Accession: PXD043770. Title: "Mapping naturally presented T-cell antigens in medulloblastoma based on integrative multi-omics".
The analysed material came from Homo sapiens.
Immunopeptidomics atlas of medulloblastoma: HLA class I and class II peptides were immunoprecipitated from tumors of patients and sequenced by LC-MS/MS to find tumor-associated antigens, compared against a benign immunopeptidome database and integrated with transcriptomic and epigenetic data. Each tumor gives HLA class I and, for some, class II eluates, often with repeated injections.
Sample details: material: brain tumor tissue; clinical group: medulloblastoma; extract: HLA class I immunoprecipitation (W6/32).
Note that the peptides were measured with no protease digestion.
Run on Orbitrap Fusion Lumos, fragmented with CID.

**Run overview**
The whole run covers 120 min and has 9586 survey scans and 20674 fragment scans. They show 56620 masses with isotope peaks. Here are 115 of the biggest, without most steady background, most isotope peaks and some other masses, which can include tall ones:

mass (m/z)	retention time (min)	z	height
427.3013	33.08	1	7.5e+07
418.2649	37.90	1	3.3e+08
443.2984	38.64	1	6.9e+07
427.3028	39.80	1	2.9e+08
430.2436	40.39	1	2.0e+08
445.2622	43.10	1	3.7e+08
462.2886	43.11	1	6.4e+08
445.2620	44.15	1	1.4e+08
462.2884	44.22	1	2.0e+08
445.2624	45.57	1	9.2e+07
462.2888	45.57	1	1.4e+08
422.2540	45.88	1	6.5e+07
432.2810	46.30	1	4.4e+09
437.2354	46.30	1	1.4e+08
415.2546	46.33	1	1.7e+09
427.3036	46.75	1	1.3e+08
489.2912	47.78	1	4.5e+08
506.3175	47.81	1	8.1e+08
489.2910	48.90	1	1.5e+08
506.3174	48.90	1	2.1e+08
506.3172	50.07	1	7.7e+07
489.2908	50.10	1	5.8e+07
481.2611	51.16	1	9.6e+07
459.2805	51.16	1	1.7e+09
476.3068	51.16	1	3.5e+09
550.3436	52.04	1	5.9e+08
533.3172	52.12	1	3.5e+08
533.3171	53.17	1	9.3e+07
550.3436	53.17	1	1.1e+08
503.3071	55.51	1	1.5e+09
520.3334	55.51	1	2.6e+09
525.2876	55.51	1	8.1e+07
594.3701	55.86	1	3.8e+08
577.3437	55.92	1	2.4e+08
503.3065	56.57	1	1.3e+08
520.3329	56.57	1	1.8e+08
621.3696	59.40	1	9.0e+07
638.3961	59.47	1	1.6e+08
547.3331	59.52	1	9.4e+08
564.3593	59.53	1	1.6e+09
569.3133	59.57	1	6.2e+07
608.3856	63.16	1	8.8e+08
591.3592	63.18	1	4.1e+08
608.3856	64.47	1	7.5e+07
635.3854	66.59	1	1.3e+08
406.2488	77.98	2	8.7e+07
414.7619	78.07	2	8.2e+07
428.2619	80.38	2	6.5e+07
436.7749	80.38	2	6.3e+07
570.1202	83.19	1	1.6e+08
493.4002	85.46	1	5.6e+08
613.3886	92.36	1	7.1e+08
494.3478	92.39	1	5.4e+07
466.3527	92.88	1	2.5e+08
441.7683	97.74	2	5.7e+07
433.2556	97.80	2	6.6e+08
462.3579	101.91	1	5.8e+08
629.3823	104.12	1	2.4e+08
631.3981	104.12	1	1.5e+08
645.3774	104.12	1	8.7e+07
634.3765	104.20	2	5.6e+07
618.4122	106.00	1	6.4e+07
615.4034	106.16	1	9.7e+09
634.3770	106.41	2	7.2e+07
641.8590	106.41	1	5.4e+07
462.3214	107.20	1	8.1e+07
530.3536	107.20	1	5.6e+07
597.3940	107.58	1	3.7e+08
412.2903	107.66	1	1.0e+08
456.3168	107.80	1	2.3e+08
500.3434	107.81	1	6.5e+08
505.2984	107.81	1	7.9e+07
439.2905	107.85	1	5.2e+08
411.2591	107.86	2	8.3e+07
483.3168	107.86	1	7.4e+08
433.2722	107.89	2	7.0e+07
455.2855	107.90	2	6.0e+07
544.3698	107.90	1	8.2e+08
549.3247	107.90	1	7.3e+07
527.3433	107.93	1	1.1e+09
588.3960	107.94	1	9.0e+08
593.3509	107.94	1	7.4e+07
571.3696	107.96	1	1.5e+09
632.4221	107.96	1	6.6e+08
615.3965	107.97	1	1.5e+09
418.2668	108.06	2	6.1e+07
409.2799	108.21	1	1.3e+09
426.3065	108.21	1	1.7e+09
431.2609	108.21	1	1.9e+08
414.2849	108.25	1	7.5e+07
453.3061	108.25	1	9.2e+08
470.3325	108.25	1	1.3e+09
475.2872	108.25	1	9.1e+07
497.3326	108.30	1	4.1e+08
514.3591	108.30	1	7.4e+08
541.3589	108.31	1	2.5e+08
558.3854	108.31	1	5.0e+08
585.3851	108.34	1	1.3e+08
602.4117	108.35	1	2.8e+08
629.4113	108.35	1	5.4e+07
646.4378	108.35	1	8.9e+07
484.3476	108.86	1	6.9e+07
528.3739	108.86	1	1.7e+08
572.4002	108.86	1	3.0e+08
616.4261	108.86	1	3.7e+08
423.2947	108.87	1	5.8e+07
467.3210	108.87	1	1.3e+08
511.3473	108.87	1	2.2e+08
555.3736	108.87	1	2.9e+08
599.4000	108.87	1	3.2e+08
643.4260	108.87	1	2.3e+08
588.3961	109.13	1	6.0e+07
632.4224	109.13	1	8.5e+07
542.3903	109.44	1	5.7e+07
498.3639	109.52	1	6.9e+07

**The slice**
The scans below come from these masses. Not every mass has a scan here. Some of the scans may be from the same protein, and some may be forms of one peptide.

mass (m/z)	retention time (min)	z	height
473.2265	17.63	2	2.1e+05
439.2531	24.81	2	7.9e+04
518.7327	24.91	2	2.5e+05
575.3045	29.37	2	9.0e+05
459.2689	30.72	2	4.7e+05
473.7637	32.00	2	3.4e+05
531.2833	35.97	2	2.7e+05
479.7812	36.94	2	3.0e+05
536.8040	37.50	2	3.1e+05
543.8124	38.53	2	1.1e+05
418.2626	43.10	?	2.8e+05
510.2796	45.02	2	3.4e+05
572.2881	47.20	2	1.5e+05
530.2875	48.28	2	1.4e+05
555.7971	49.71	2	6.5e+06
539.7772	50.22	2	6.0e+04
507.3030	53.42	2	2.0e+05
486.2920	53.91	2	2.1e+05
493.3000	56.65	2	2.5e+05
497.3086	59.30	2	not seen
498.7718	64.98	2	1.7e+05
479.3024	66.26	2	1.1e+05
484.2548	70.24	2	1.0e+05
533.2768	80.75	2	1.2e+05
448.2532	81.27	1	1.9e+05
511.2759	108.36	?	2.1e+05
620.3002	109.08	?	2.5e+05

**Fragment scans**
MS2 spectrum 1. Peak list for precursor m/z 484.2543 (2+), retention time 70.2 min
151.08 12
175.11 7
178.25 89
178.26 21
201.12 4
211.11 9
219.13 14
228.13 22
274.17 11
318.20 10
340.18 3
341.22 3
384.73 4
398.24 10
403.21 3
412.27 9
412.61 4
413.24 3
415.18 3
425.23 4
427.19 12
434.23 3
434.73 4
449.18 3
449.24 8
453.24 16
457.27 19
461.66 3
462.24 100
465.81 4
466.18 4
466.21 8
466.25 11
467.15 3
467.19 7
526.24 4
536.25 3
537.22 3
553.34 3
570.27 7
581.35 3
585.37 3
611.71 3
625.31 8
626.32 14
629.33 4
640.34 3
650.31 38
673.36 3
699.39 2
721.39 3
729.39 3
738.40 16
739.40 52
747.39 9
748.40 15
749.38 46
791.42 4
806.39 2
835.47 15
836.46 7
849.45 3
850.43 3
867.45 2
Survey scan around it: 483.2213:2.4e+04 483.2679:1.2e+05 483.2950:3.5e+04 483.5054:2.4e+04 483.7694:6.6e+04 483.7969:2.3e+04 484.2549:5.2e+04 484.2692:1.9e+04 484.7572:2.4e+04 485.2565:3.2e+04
Best hit: no confident match

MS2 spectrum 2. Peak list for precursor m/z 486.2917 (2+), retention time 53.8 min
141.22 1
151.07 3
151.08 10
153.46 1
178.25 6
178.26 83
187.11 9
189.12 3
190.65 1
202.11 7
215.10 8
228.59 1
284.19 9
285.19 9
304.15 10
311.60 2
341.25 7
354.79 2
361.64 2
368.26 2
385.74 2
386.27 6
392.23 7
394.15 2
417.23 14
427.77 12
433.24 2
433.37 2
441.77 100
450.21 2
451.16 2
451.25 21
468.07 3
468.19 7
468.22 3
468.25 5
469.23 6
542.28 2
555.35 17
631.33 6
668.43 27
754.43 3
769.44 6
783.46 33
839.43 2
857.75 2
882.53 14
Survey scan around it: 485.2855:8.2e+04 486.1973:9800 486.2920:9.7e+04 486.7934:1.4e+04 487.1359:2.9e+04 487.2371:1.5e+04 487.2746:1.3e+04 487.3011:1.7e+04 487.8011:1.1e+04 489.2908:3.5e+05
Best hit: KVIDVIDVA, 99%
Source protein: Lysine-specific demethylase 7A (KDM7A, Q6ZMT4)
Peak assignments:
y2 189.12
y3 304.15
y4 417.23
y6 631.33
b3 341.25
b5 555.35
b6 668.43
b7 783.46
b7^2 392.23
b8 882.53
b8^2 441.77
int DV-CO 187.11
int DV 215.10

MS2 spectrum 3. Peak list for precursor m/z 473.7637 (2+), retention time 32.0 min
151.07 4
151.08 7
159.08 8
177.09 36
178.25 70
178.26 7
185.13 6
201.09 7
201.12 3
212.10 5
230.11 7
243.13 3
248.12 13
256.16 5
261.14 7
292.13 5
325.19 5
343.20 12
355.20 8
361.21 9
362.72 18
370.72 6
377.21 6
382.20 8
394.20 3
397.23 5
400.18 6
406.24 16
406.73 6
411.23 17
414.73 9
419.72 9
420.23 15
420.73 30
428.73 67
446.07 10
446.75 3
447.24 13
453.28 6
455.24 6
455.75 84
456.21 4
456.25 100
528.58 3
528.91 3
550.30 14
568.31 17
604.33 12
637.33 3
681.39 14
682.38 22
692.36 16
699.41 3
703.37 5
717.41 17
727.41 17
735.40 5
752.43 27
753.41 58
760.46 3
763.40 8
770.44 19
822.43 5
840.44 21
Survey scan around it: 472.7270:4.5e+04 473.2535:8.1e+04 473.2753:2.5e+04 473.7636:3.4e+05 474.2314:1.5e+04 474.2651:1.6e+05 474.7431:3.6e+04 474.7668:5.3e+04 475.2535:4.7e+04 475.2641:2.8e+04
Best hit: QTIKDIASA, 99%
Source protein: Programmed cell death protein 10 (PDCD10, Q9BUL8)
Peak assignments:
y2 177.09
y3 248.12
y4 361.21
y6 604.33
y7 717.41
b2 230.11
b3 343.20
b6 699.41
b7 770.44
y2-H2O 159.08
b2-H2O 212.10
b3-H2O 325.19
b4-H2O 453.28
b5-H2O 568.31
b6-H2O 681.39
b6-NH3 682.38
b7-H2O 752.43
b7-NH3 753.41
b7-NH3^2 377.21
b8-NH3 840.44
b8-H2O^2 420.23
b8-NH3^2 420.73

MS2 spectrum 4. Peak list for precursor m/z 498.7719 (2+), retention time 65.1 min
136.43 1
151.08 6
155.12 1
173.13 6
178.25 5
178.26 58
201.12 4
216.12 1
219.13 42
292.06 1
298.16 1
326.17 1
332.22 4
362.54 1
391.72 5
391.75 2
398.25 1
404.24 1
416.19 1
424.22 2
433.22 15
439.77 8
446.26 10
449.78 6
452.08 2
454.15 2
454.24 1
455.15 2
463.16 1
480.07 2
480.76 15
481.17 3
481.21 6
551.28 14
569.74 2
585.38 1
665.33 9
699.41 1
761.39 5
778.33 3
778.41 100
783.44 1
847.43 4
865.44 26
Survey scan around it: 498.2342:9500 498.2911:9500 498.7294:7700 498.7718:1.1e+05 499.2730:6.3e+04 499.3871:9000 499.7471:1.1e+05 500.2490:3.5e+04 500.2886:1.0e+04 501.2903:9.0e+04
Best hit: LPDPQNISL, 99%
Source protein: tRNA-splicing endonuclease subunit Sen15 (TSEN15, Q8WW01)
Peak assignments:
y2 219.13
y3 332.22
y4 446.26
b3 326.17
b5 551.28
b6 665.33
b7 778.41
b8 865.44
y2-H2O 201.12
b7-NH3 761.39
b8-H2O 847.43

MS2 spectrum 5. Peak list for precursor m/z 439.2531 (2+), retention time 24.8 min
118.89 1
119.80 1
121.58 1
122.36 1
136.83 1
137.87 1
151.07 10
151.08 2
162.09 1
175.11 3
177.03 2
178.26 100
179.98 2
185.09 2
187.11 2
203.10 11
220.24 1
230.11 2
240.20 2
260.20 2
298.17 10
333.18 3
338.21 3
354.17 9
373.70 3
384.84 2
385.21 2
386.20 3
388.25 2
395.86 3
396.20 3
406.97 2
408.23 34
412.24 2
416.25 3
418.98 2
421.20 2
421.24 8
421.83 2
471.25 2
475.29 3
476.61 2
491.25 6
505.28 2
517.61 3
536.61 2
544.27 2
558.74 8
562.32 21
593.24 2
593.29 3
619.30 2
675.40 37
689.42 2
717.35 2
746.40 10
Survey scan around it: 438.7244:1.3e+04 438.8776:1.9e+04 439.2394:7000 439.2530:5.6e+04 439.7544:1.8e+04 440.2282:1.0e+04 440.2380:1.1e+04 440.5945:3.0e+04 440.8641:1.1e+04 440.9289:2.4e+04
Best hit: TTISSQKI, 99%
Source protein: Alpha-internexin (INA, Q16352)
Peak assignments:
y2 260.20
y3 388.25
y4 475.29
y5 562.32
y6 675.40
y6^2 338.21
b2 203.10
b7 746.40
b7^2 373.70
b2-H2O 185.09
b3-H2O 298.17
b4-H2O 385.21
a2 175.11

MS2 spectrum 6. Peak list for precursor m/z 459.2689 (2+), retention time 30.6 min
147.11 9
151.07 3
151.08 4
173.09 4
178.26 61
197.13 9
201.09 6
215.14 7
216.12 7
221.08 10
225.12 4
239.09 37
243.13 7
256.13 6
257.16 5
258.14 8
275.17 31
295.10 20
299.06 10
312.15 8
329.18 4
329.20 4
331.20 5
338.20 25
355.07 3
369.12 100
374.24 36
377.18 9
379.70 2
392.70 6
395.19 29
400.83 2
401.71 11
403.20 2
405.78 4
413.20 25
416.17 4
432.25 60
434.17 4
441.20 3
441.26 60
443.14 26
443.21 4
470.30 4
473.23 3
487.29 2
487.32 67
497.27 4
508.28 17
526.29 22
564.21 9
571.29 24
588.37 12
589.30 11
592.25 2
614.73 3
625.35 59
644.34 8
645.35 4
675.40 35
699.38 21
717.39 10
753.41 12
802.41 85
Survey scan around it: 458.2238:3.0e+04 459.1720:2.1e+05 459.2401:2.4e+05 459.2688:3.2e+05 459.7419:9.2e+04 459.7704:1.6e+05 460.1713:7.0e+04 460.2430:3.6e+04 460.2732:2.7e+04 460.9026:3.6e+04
Best hit: EISTLVQK, 99%
Source protein: Large ribosomal subunit protein mL43 (MRPL43, Q8N983)
Peak assignments:
y1 147.11
y2 275.17
y3 374.24
y4 487.32
y5 588.37
y6 675.40
y6^2 338.20
b2 243.13
y2-H2O 257.16
y2-NH3 258.14
y4-NH3 470.30
y6-H2O^2 329.20
b2-H2O 225.12
b3-H2O 312.15
b4-H2O 413.20
b5-H2O 526.29
b6-H2O 625.35
b7-H2O 753.41
a2 215.14
Probably co-isolated: AEKPAFGTP, 2+, precursor 459.24. Ions: b2 201.09, b3 329.18, b5 497.27, y6 589.30, b6 644.34, y7 717.39, b8 802.41

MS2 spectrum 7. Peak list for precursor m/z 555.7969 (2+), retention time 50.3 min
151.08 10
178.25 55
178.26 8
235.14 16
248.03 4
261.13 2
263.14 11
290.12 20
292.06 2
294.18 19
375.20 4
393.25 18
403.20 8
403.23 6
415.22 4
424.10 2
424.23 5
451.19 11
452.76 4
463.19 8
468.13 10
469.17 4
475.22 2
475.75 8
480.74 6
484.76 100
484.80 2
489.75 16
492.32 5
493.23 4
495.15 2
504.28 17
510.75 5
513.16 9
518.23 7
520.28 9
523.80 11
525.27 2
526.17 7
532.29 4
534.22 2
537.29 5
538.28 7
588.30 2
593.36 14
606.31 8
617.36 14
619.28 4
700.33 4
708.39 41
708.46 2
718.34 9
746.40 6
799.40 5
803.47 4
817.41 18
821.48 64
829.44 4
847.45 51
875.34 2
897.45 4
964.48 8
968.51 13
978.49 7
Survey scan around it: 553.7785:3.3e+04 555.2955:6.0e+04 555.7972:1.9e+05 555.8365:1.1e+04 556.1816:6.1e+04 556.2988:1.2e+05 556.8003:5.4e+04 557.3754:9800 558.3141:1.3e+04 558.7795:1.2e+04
Best hit: AAM(ox)LDTVVFK, 99%
Source protein: 26S proteasome non-ATPase regulatory subunit 14 (PSMD14, O00487)
Peak assignments:
y2 294.18
y3 393.25
y4 492.32
y5 593.36
y6 708.39
y7 821.48
y8 968.51
y8^2 484.76
y9^2 520.28
b3 290.12
b4 403.20
b5 518.23
b6 619.28
b7 718.34
b8 817.41
b9 964.48
y7-H2O 803.47
y8-CH4SO^2 452.76
y8-H2O^2 475.75
b7-H2O 700.33
b8-H2O 799.40
a4 375.20
precursor-CH4SO^2 523.80
int M(ox)L 261.13
Probably co-isolated: YVTELTDRI, 2+, precursor 555.30. Ions: b2 263.14, y3 403.23, b4 493.23, y4 504.28, b5 606.31, y5 617.36, y6 746.40, y7 847.45, b8 978.49

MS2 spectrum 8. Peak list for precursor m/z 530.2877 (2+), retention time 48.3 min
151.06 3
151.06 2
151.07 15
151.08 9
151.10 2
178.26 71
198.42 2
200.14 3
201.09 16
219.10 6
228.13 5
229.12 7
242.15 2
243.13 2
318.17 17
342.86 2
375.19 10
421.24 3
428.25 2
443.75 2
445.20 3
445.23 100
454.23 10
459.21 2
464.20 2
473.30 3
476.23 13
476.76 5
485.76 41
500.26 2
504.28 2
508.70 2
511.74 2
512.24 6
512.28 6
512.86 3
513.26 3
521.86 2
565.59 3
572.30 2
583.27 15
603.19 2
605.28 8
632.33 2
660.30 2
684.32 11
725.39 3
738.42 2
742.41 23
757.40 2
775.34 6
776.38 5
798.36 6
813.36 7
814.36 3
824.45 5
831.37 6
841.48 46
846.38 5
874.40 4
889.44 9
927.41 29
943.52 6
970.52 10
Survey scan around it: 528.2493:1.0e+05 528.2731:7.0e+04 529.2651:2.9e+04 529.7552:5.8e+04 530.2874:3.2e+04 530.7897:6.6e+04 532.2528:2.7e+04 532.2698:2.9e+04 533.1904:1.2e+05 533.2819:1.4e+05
Best hit: AVIGSNTVVEA, 99%
Source protein: Septin-4 (SEPTIN4, O43236) (or a close relative)
Peak assignments:
y2 219.10
y3 318.17
y6 632.33
y8 776.38
b5 428.25
b8 742.41
b9 841.48
b10 970.52
y2-H2O 201.09
b8-NH3 725.39
b9-NH3 824.45
Probably co-isolated: NLPEETNEL, 2+, precursor 529.75. Ions: b2 228.13, y3 375.19, b4 454.23, y4 476.23, b5 583.27, y5 605.28, b6 684.32, b7 798.36, y7 831.37, b8 927.41

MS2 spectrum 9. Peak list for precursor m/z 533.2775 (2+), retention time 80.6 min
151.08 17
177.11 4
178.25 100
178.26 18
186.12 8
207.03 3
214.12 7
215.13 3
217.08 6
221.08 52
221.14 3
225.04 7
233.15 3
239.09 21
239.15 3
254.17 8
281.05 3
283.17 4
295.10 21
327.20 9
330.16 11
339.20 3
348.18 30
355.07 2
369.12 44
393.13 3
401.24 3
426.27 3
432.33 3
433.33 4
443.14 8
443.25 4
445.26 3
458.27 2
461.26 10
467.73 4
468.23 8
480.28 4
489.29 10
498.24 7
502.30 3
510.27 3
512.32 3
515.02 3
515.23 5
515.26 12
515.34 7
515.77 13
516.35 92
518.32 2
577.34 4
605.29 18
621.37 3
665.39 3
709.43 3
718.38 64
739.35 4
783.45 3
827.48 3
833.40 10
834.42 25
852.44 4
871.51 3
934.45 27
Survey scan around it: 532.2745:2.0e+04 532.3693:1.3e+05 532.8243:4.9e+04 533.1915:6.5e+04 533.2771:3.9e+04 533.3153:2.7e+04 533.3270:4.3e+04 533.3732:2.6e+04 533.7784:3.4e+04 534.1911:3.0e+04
Best hit: NVIDYIDTI, 99%
Source protein: Carnosine N-methyltransferase (CARNMT1, Q8N4J0)
Peak assignments:
y2 233.15
y3 348.18
y4 461.26
y6 739.35
y7 852.44
b2 214.12
b3 327.20
b5 605.29
b6 718.38
b7 833.40
b8 934.45
y3-H2O 330.16
y4-H2O 443.25
y7-H2O 834.42
a2 186.12

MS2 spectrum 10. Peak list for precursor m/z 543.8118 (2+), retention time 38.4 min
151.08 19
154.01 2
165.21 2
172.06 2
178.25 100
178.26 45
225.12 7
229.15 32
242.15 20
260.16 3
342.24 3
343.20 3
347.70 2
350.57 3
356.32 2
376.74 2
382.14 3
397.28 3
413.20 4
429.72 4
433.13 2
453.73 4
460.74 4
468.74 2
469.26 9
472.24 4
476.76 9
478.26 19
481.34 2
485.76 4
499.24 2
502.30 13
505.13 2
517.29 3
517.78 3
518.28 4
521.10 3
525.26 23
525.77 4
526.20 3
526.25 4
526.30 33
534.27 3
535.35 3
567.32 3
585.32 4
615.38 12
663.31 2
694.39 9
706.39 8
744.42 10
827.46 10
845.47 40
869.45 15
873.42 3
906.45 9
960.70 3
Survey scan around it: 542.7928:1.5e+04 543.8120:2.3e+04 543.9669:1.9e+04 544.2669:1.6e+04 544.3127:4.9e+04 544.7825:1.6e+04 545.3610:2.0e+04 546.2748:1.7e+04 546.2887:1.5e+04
Best hit: LQTEIKNQL, 99%
Source protein: DNA (cytosine-5)-methyltransferase 1 (DNMT1, P26358)
Peak assignments:
y2 260.16
y4 502.30
y5 615.38
y6 744.42
y7 845.47
b2 242.15
b3 343.20
b4 472.24
b5 585.32
b7 827.46
b8^2 478.26
b2-NH3 225.12
b5-H2O 567.32
b8-H2O^2 469.26

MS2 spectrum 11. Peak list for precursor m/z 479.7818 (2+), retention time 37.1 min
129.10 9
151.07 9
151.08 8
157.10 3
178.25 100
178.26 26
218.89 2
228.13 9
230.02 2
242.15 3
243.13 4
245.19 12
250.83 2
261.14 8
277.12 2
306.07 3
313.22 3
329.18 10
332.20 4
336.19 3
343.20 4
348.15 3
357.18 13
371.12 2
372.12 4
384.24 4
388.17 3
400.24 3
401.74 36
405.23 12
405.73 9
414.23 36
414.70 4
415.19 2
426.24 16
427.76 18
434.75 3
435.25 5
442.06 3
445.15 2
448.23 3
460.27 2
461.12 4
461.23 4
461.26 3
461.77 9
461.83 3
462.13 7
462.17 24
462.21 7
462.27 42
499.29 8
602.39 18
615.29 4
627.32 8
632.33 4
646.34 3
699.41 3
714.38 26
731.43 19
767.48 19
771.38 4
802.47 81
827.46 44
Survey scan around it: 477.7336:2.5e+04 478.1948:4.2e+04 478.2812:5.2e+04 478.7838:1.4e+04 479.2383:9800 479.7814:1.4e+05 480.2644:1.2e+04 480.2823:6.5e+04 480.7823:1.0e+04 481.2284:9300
Best hit: GVAEKTQLL, 99%
Source protein: Ubiquitin carboxyl-terminal hydrolase 9X (USP9X, Q93008) (or a close relative)
Peak assignments:
y2 245.19
y5 602.39
y6 731.43
y7 802.47
y7^2 401.74
b2 157.10
b3 228.13
b4 357.18
b7 714.38
b8 827.46
b8^2 414.23
b8-H2O^2 405.23
a2 129.10
a4 329.18
int QL 242.15
int TQL 343.20

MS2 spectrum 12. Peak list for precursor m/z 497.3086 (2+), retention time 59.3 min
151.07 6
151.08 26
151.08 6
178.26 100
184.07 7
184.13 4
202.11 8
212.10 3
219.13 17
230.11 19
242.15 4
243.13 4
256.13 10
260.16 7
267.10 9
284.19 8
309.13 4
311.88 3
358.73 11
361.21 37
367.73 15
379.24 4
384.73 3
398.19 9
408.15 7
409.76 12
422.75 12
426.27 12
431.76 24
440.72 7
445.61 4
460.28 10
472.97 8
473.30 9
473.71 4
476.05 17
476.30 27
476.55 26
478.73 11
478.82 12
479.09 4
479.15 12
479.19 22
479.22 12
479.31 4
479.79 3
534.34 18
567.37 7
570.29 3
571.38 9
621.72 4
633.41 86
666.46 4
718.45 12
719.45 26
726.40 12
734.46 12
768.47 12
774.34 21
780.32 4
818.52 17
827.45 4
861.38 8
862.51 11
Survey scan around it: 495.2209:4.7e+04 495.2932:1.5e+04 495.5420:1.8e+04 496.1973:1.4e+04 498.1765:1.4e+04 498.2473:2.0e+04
Best hit: HAVLLVTQL, 98%
Source protein: GTPase IMAP family member 6 (GIMAP6, Q6P9H5)
Peak assignments:
y2 260.16
y3 361.21
y4 460.28
b5 534.34
b6 633.41
b7 734.46
b7^2 367.73
b8 862.51
b8^2 431.76
y2-H2O 242.15
y2-NH3 243.13
b7-H2O^2 358.73
b8-H2O^2 422.75

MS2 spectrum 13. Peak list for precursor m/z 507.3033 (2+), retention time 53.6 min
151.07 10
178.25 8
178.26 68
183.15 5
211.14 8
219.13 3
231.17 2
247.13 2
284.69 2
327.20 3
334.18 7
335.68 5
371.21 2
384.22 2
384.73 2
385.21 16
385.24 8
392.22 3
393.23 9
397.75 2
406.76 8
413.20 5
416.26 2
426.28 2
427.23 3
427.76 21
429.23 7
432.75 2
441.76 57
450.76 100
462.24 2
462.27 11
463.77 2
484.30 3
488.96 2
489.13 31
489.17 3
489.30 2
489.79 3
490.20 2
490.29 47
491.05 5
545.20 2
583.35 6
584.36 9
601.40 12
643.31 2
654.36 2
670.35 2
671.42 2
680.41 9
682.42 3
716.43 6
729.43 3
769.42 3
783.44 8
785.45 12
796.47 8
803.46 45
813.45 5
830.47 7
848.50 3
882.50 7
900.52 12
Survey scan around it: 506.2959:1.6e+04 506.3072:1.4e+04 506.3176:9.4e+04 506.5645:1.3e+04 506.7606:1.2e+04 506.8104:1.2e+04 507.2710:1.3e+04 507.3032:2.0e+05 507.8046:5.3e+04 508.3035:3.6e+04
Best hit: LPSDTRLVL, 99%
Source protein: Plasma protease C1 inhibitor (SERPING1, P05155)
Peak assignments:
y2 231.17
y5 601.40
y6 716.43
y7 803.46
y8 900.52
y8^2 450.76
b2 211.14
b4 413.20
b6 670.35
b6^2 335.68
b7 783.44
b7^2 392.22
b8 882.50
b8^2 441.76
y7-H2O 785.45
y7-H2O^2 393.23
b8-H2O^2 432.75
a2 183.15

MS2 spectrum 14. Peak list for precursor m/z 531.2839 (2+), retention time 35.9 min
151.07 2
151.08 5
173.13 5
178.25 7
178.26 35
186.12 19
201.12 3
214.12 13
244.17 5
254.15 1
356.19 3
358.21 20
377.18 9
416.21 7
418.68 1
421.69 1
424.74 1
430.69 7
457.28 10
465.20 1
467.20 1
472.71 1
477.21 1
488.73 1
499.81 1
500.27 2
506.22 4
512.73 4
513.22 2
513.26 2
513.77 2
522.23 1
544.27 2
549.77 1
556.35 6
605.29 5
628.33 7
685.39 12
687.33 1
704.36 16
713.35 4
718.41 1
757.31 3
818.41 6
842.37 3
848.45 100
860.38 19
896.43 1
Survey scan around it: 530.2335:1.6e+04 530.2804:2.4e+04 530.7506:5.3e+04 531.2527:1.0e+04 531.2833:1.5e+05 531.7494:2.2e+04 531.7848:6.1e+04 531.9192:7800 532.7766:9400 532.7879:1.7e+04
Best hit: NVYEVVNPK, 99%
Source protein: Copine-8 (CPNE8, Q86YQ8)
Peak assignments:
y2 244.17
y3 358.21
y4 457.28
y5 556.35
y6 685.39
y7 848.45
b2 214.12
b3 377.18
b4 506.22
b5 605.29
b6 704.36
b7 818.41
y7-NH3^2 416.21
b6-NH3 687.33
a2 186.12

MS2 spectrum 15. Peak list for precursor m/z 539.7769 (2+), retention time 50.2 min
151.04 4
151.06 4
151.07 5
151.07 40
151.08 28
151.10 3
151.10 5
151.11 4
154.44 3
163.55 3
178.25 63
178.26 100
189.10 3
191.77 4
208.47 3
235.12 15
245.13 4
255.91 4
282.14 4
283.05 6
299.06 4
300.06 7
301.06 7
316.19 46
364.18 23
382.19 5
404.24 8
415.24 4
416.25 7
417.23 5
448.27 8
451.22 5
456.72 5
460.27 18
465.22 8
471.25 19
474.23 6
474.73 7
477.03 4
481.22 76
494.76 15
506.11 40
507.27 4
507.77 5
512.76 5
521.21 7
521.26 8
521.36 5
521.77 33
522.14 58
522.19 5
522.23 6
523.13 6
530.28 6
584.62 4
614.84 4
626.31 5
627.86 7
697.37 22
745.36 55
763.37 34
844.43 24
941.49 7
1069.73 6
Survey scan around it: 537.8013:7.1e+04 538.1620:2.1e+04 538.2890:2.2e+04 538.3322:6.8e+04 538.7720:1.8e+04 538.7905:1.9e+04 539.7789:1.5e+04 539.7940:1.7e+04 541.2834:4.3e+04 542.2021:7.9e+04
Best hit: HPFPFHPSL, 99%
Source protein: Atrophin-1 (ATN1, P54259)
Peak assignments:
y3 316.19
y6 697.37
y7 844.43
y8 941.49
y8^2 471.25
b2 235.12
b3 382.19
b5 626.31
b6 763.37
b8^2 474.23
b3-H2O 364.18
b6-H2O 745.36
b8-H2O^2 465.22
b8^2 13C 474.73

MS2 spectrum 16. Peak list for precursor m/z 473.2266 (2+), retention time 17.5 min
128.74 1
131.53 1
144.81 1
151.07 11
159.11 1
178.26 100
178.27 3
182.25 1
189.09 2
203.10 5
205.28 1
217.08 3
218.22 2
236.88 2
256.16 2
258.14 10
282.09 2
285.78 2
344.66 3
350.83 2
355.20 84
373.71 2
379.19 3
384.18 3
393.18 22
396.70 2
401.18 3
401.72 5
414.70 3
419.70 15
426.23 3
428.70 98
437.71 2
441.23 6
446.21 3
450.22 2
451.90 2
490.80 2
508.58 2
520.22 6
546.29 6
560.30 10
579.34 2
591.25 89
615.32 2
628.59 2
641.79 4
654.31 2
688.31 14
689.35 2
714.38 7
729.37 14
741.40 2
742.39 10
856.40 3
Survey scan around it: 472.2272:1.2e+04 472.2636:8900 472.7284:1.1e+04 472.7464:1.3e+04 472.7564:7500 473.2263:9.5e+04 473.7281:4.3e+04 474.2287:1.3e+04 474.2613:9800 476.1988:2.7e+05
Best hit: SEM(ox)RAPPAA, 99%
Source protein: Nucleolar transcription factor 1 (UBTF, P17480)
Peak assignments:
y3 258.14
y4 355.20
y5 426.23
y7 729.37
b2 217.08
b4 520.22
b5 591.25
b6 688.31
b6^2 344.66
b7^2 393.18
b8 856.40
b8^2 428.70
b7-H2O^2 384.18
b8-H2O^2 419.70
a2 189.09
precursor-CH4SO^2 441.23

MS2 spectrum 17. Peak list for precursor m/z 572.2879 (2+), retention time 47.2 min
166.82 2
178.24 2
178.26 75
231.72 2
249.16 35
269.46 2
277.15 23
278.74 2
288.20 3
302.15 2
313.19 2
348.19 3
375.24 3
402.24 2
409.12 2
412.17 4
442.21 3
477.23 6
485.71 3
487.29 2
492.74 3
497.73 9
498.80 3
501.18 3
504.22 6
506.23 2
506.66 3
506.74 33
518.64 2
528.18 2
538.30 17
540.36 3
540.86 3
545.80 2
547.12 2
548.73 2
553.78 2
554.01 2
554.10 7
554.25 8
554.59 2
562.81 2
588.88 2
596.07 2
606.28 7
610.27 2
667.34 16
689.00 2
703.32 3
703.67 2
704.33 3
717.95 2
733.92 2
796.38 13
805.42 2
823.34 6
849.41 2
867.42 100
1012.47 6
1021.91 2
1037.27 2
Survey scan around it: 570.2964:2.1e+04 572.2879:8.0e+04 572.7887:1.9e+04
Best hit: YIAEEYSRL, 99%
Source protein: DNA replication licensing factor MCM3 (MCM3, P25205)
Peak assignments:
y2 288.20
y3 375.24
y4 538.30
y5 667.34
y6 796.38
y7 867.42
b2 277.15
b3 348.19
b4 477.23
b5 606.28
b8 1012.47
b8^2 506.74
y7-H2O 849.41
b8-H2O^2 497.73
a2 249.16

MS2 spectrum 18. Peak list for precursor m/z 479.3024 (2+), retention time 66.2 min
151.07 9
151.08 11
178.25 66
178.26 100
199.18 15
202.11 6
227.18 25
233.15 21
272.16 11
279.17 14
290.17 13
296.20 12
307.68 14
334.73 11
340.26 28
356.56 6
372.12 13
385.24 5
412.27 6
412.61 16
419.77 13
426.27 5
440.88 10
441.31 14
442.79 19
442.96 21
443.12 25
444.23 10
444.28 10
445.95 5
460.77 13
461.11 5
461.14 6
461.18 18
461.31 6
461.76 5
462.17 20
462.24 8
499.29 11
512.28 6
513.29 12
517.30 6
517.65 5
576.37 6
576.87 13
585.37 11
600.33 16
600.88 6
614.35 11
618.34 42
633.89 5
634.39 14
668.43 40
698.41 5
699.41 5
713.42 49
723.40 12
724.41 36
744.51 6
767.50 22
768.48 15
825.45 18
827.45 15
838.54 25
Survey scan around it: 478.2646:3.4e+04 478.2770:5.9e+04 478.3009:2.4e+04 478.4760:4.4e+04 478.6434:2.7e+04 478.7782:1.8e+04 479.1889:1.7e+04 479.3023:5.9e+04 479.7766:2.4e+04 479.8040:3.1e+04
Best hit: ILITGGIVAT, 99%
Source protein: Cytochrome b-245 light chain (CYBA, P13498)
Peak assignments:
y3 290.17
y6 517.30
y7 618.34
b2 227.18
b3 340.26
b4 441.31
b7 668.43
b8 767.50
b9 838.54
y3-H2O 272.16
y6-H2O 499.29
y7-H2O 600.33
y8-H2O 713.42
a2 199.18

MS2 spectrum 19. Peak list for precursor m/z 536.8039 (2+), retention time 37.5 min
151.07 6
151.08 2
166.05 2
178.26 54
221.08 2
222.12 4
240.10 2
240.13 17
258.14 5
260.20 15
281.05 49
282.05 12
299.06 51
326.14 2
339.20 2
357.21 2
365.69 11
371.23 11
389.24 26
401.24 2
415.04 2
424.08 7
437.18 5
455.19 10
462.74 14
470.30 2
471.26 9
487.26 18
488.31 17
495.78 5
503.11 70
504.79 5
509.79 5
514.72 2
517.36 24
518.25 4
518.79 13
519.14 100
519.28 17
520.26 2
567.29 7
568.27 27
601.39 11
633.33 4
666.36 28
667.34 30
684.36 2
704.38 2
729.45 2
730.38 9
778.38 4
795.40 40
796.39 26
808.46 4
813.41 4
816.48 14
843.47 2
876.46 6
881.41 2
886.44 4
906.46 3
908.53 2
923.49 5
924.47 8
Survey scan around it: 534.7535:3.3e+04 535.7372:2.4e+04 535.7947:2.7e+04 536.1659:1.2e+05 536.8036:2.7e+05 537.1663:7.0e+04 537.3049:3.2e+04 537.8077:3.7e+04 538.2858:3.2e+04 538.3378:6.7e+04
Best hit: QQSQLVEKL, 99%
Source protein: Kinesin-1 heavy chain (KIF5B, P33176)
Peak assignments:
y2 260.20
y3 389.24
y4 488.31
y5 601.39
y6 729.45
y7 816.48
b6 684.36
b7 813.41
b8^2 471.26
y3-H2O 371.23
y4-H2O 470.30
b2-NH3 240.10
b3-H2O 326.14
b4-NH3 455.19
b5-H2O 567.29
b5-NH3 568.27
b6-H2O 666.36
b6-NH3 667.34
b7-H2O 795.40
b7-NH3 796.39
b8-H2O 923.49
b8-NH3 924.47
b8-NH3^2 462.74
int VEK-H2O 339.20
int VEK 357.21

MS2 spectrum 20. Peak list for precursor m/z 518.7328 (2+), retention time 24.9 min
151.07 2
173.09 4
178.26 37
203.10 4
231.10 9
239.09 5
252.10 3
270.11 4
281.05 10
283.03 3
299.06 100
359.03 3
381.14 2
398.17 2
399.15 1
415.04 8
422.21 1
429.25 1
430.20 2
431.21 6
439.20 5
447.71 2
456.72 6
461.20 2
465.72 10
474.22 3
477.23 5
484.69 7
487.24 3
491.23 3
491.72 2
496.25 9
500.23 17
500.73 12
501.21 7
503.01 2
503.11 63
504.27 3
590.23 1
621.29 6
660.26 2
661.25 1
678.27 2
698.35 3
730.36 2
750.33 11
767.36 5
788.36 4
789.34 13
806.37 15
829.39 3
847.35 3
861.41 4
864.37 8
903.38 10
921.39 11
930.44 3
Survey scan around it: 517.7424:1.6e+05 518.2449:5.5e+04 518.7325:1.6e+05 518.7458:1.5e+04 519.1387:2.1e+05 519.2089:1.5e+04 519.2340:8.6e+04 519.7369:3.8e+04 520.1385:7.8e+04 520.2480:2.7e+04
Best hit: TEKDFENGP, 99%
Source protein: Ribonuclease kappa (RNASEK, Q6P5S7)
Peak assignments:
y2 173.09
y6 678.27
y7 806.37
b2 231.10
b4 474.22
b5 621.29
b6 750.33
b7 864.37
b8 921.39
b8^2 461.20
y3-NH3 270.11
y4-H2O 398.17
y4-NH3 399.15
y6-H2O 660.26
y6-NH3 661.25
y7-H2O 788.36
y7-NH3 789.34
b7-NH3 847.35
b8-H2O 903.38
a2 203.10

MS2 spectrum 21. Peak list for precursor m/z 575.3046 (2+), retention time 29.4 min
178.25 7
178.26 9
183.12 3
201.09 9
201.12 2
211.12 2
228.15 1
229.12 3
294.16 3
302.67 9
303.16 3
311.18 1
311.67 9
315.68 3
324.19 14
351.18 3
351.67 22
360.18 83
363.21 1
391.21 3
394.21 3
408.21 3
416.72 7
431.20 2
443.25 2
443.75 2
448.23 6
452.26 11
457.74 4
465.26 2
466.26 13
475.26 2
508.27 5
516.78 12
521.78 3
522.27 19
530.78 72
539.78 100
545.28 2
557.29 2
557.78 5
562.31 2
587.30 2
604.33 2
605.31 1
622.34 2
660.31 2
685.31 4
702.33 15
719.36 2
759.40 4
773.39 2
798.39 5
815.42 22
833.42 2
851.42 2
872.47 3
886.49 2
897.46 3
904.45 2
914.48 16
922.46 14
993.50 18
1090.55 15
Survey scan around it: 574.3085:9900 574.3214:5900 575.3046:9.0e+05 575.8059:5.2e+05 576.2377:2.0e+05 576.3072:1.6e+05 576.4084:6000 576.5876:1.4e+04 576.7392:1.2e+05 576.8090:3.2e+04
Best hit: RAYGRDIVEA, 99%
Source protein: Glutamine synthetase (GLUL, P15104)
Peak assignments:
y7 759.40
y8 922.46
y9 993.50
b2 228.15
b3 391.21
b4 448.23
b5 604.33
b5^2 302.67
b6 719.36
b6^2 360.18
b7^2 416.72
b8^2 466.26
b9^2 530.78
y2-H2O 201.09
y8-H2O 904.45
b2-NH3 211.12
b4-NH3 431.20
b5-NH3 587.30
b5-NH3^2 294.16
b6-NH3 702.33
b6-H2O^2 351.18
b6-NH3^2 351.67
b7-NH3 815.42
b7-NH3^2 408.21
b8-NH3 914.48
b8-NH3^2 457.74
b9-H2O^2 521.78
b9-NH3^2 522.27
a3 363.21
int DI-CO 201.12
int DI 229.12

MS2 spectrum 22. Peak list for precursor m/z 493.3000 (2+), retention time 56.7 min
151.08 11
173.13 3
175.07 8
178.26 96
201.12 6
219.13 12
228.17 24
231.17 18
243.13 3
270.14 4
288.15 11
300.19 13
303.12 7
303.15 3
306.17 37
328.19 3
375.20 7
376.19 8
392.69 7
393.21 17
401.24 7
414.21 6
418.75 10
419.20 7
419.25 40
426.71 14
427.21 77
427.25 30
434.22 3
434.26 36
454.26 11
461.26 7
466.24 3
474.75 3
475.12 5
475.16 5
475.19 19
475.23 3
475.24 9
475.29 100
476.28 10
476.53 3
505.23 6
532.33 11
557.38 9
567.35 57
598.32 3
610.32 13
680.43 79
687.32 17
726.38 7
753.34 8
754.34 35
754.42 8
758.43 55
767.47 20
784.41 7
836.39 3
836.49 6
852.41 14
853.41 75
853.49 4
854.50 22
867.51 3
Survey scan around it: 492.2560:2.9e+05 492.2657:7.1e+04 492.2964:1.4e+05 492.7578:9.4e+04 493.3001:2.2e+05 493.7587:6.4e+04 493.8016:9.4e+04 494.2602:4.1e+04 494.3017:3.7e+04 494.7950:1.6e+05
Best hit: KVPEIISSI, 99%
Source protein: TBC1 domain family member 1 (TBC1D1, Q86TI0)
Peak assignments:
y2 219.13
y3 306.17
y4 419.25
y5 532.33
y7 758.43
b2 228.17
b4 454.26
b5 567.35
b6 680.43
b7 767.47
b8 854.50
y2-H2O 201.12
y3-H2O 288.15
y4-H2O 401.24
b8-H2O 836.49
b8-H2O^2 418.75

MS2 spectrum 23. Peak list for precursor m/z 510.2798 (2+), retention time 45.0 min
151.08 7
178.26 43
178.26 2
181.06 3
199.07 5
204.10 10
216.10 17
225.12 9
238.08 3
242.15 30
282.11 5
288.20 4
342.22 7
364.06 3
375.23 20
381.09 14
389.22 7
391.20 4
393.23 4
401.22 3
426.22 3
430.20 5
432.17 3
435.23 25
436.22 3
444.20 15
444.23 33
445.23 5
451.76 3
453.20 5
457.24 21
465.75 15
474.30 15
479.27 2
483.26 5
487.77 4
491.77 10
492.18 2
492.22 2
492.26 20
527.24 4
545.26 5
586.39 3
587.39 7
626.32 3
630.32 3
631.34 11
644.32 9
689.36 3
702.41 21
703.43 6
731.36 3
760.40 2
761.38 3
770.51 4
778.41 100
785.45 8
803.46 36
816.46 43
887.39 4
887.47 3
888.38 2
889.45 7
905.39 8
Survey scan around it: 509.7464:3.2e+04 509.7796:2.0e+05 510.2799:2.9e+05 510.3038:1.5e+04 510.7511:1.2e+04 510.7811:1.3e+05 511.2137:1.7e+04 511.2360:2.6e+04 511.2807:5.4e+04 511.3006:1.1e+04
Best hit: LQFDKAINA, 95%
Source protein: Transcription initiation factor IIA subunit 2 (GTF2A2, P52657)
Peak assignments:
y2 204.10
y6 631.34
y7 778.41
b2 242.15
b3 389.22
b7 816.46
b8^2 465.75
y7-H2O 760.40
y7-NH3 761.38
y8-NH3 889.45
b2-NH3 225.12
b8-NH3^2 457.24
int FDK 391.20
Probably co-isolated: SQTDLVSRL, 2+, precursor 509.78. Ions: b2 216.10, y2 288.20, y3 375.23, b4 432.17, y4 474.30, b5 545.26, y5 587.39, b6 644.32, y6 702.41, b7 731.36, y7 803.46

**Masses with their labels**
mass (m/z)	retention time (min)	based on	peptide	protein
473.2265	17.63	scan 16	SEM(ox)RAPPAA	UBTF
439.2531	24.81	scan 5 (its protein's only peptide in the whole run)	TTISSQKI	INA (rests on one peptide)
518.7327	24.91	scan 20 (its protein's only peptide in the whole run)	TEKDFENGP	RNASEK (rests on one peptide)
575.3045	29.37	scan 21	RAYGRDIVEA	GLUL
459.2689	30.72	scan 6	EISTLVQK	MRPL43
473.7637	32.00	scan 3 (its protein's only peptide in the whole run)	QTIKDIASA	PDCD10 (rests on one peptide)
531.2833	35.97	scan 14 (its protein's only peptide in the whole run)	NVYEVVNPK	CPNE8 (rests on one peptide)
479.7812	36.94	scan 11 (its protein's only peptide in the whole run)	GVAEKTQLL	USP9X (or a close relative) (rests on one peptide)
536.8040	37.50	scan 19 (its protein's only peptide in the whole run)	QQSQLVEKL	KIF5B (rests on one peptide)
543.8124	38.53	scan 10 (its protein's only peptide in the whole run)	LQTEIKNQL	DNMT1 (rests on one peptide)
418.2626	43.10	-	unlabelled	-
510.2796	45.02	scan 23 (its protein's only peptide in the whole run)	LQFDKAINA	GTF2A2 (rests on one peptide)
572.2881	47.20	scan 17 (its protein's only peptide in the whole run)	YIAEEYSRL	MCM3 (rests on one peptide)
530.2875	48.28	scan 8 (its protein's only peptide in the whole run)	AVIGSNTVVEA	SEPTIN4 (or a close relative) (rests on one peptide)
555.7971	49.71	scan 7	AAM(ox)LDTVVFK	PSMD14
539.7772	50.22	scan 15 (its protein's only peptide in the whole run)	HPFPFHPSL	ATN1 (rests on one peptide)
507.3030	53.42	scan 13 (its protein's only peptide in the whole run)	LPSDTRLVL	SERPING1 (rests on one peptide)
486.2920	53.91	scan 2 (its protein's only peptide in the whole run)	KVIDVIDVA	KDM7A (rests on one peptide)
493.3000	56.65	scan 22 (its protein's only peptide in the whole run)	KVPEIISSI	TBC1D1 (rests on one peptide)
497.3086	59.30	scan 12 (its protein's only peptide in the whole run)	HAVLLVTQL	GIMAP6 (rests on one peptide)
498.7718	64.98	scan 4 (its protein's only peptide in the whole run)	LPDPQNISL	TSEN15 (rests on one peptide)
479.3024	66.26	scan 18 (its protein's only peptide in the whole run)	ILITGGIVAT	CYBA (rests on one peptide)
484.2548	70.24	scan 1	unlabelled	-
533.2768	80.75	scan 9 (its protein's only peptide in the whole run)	NVIDYIDTI	CARNMT1 (rests on one peptide)
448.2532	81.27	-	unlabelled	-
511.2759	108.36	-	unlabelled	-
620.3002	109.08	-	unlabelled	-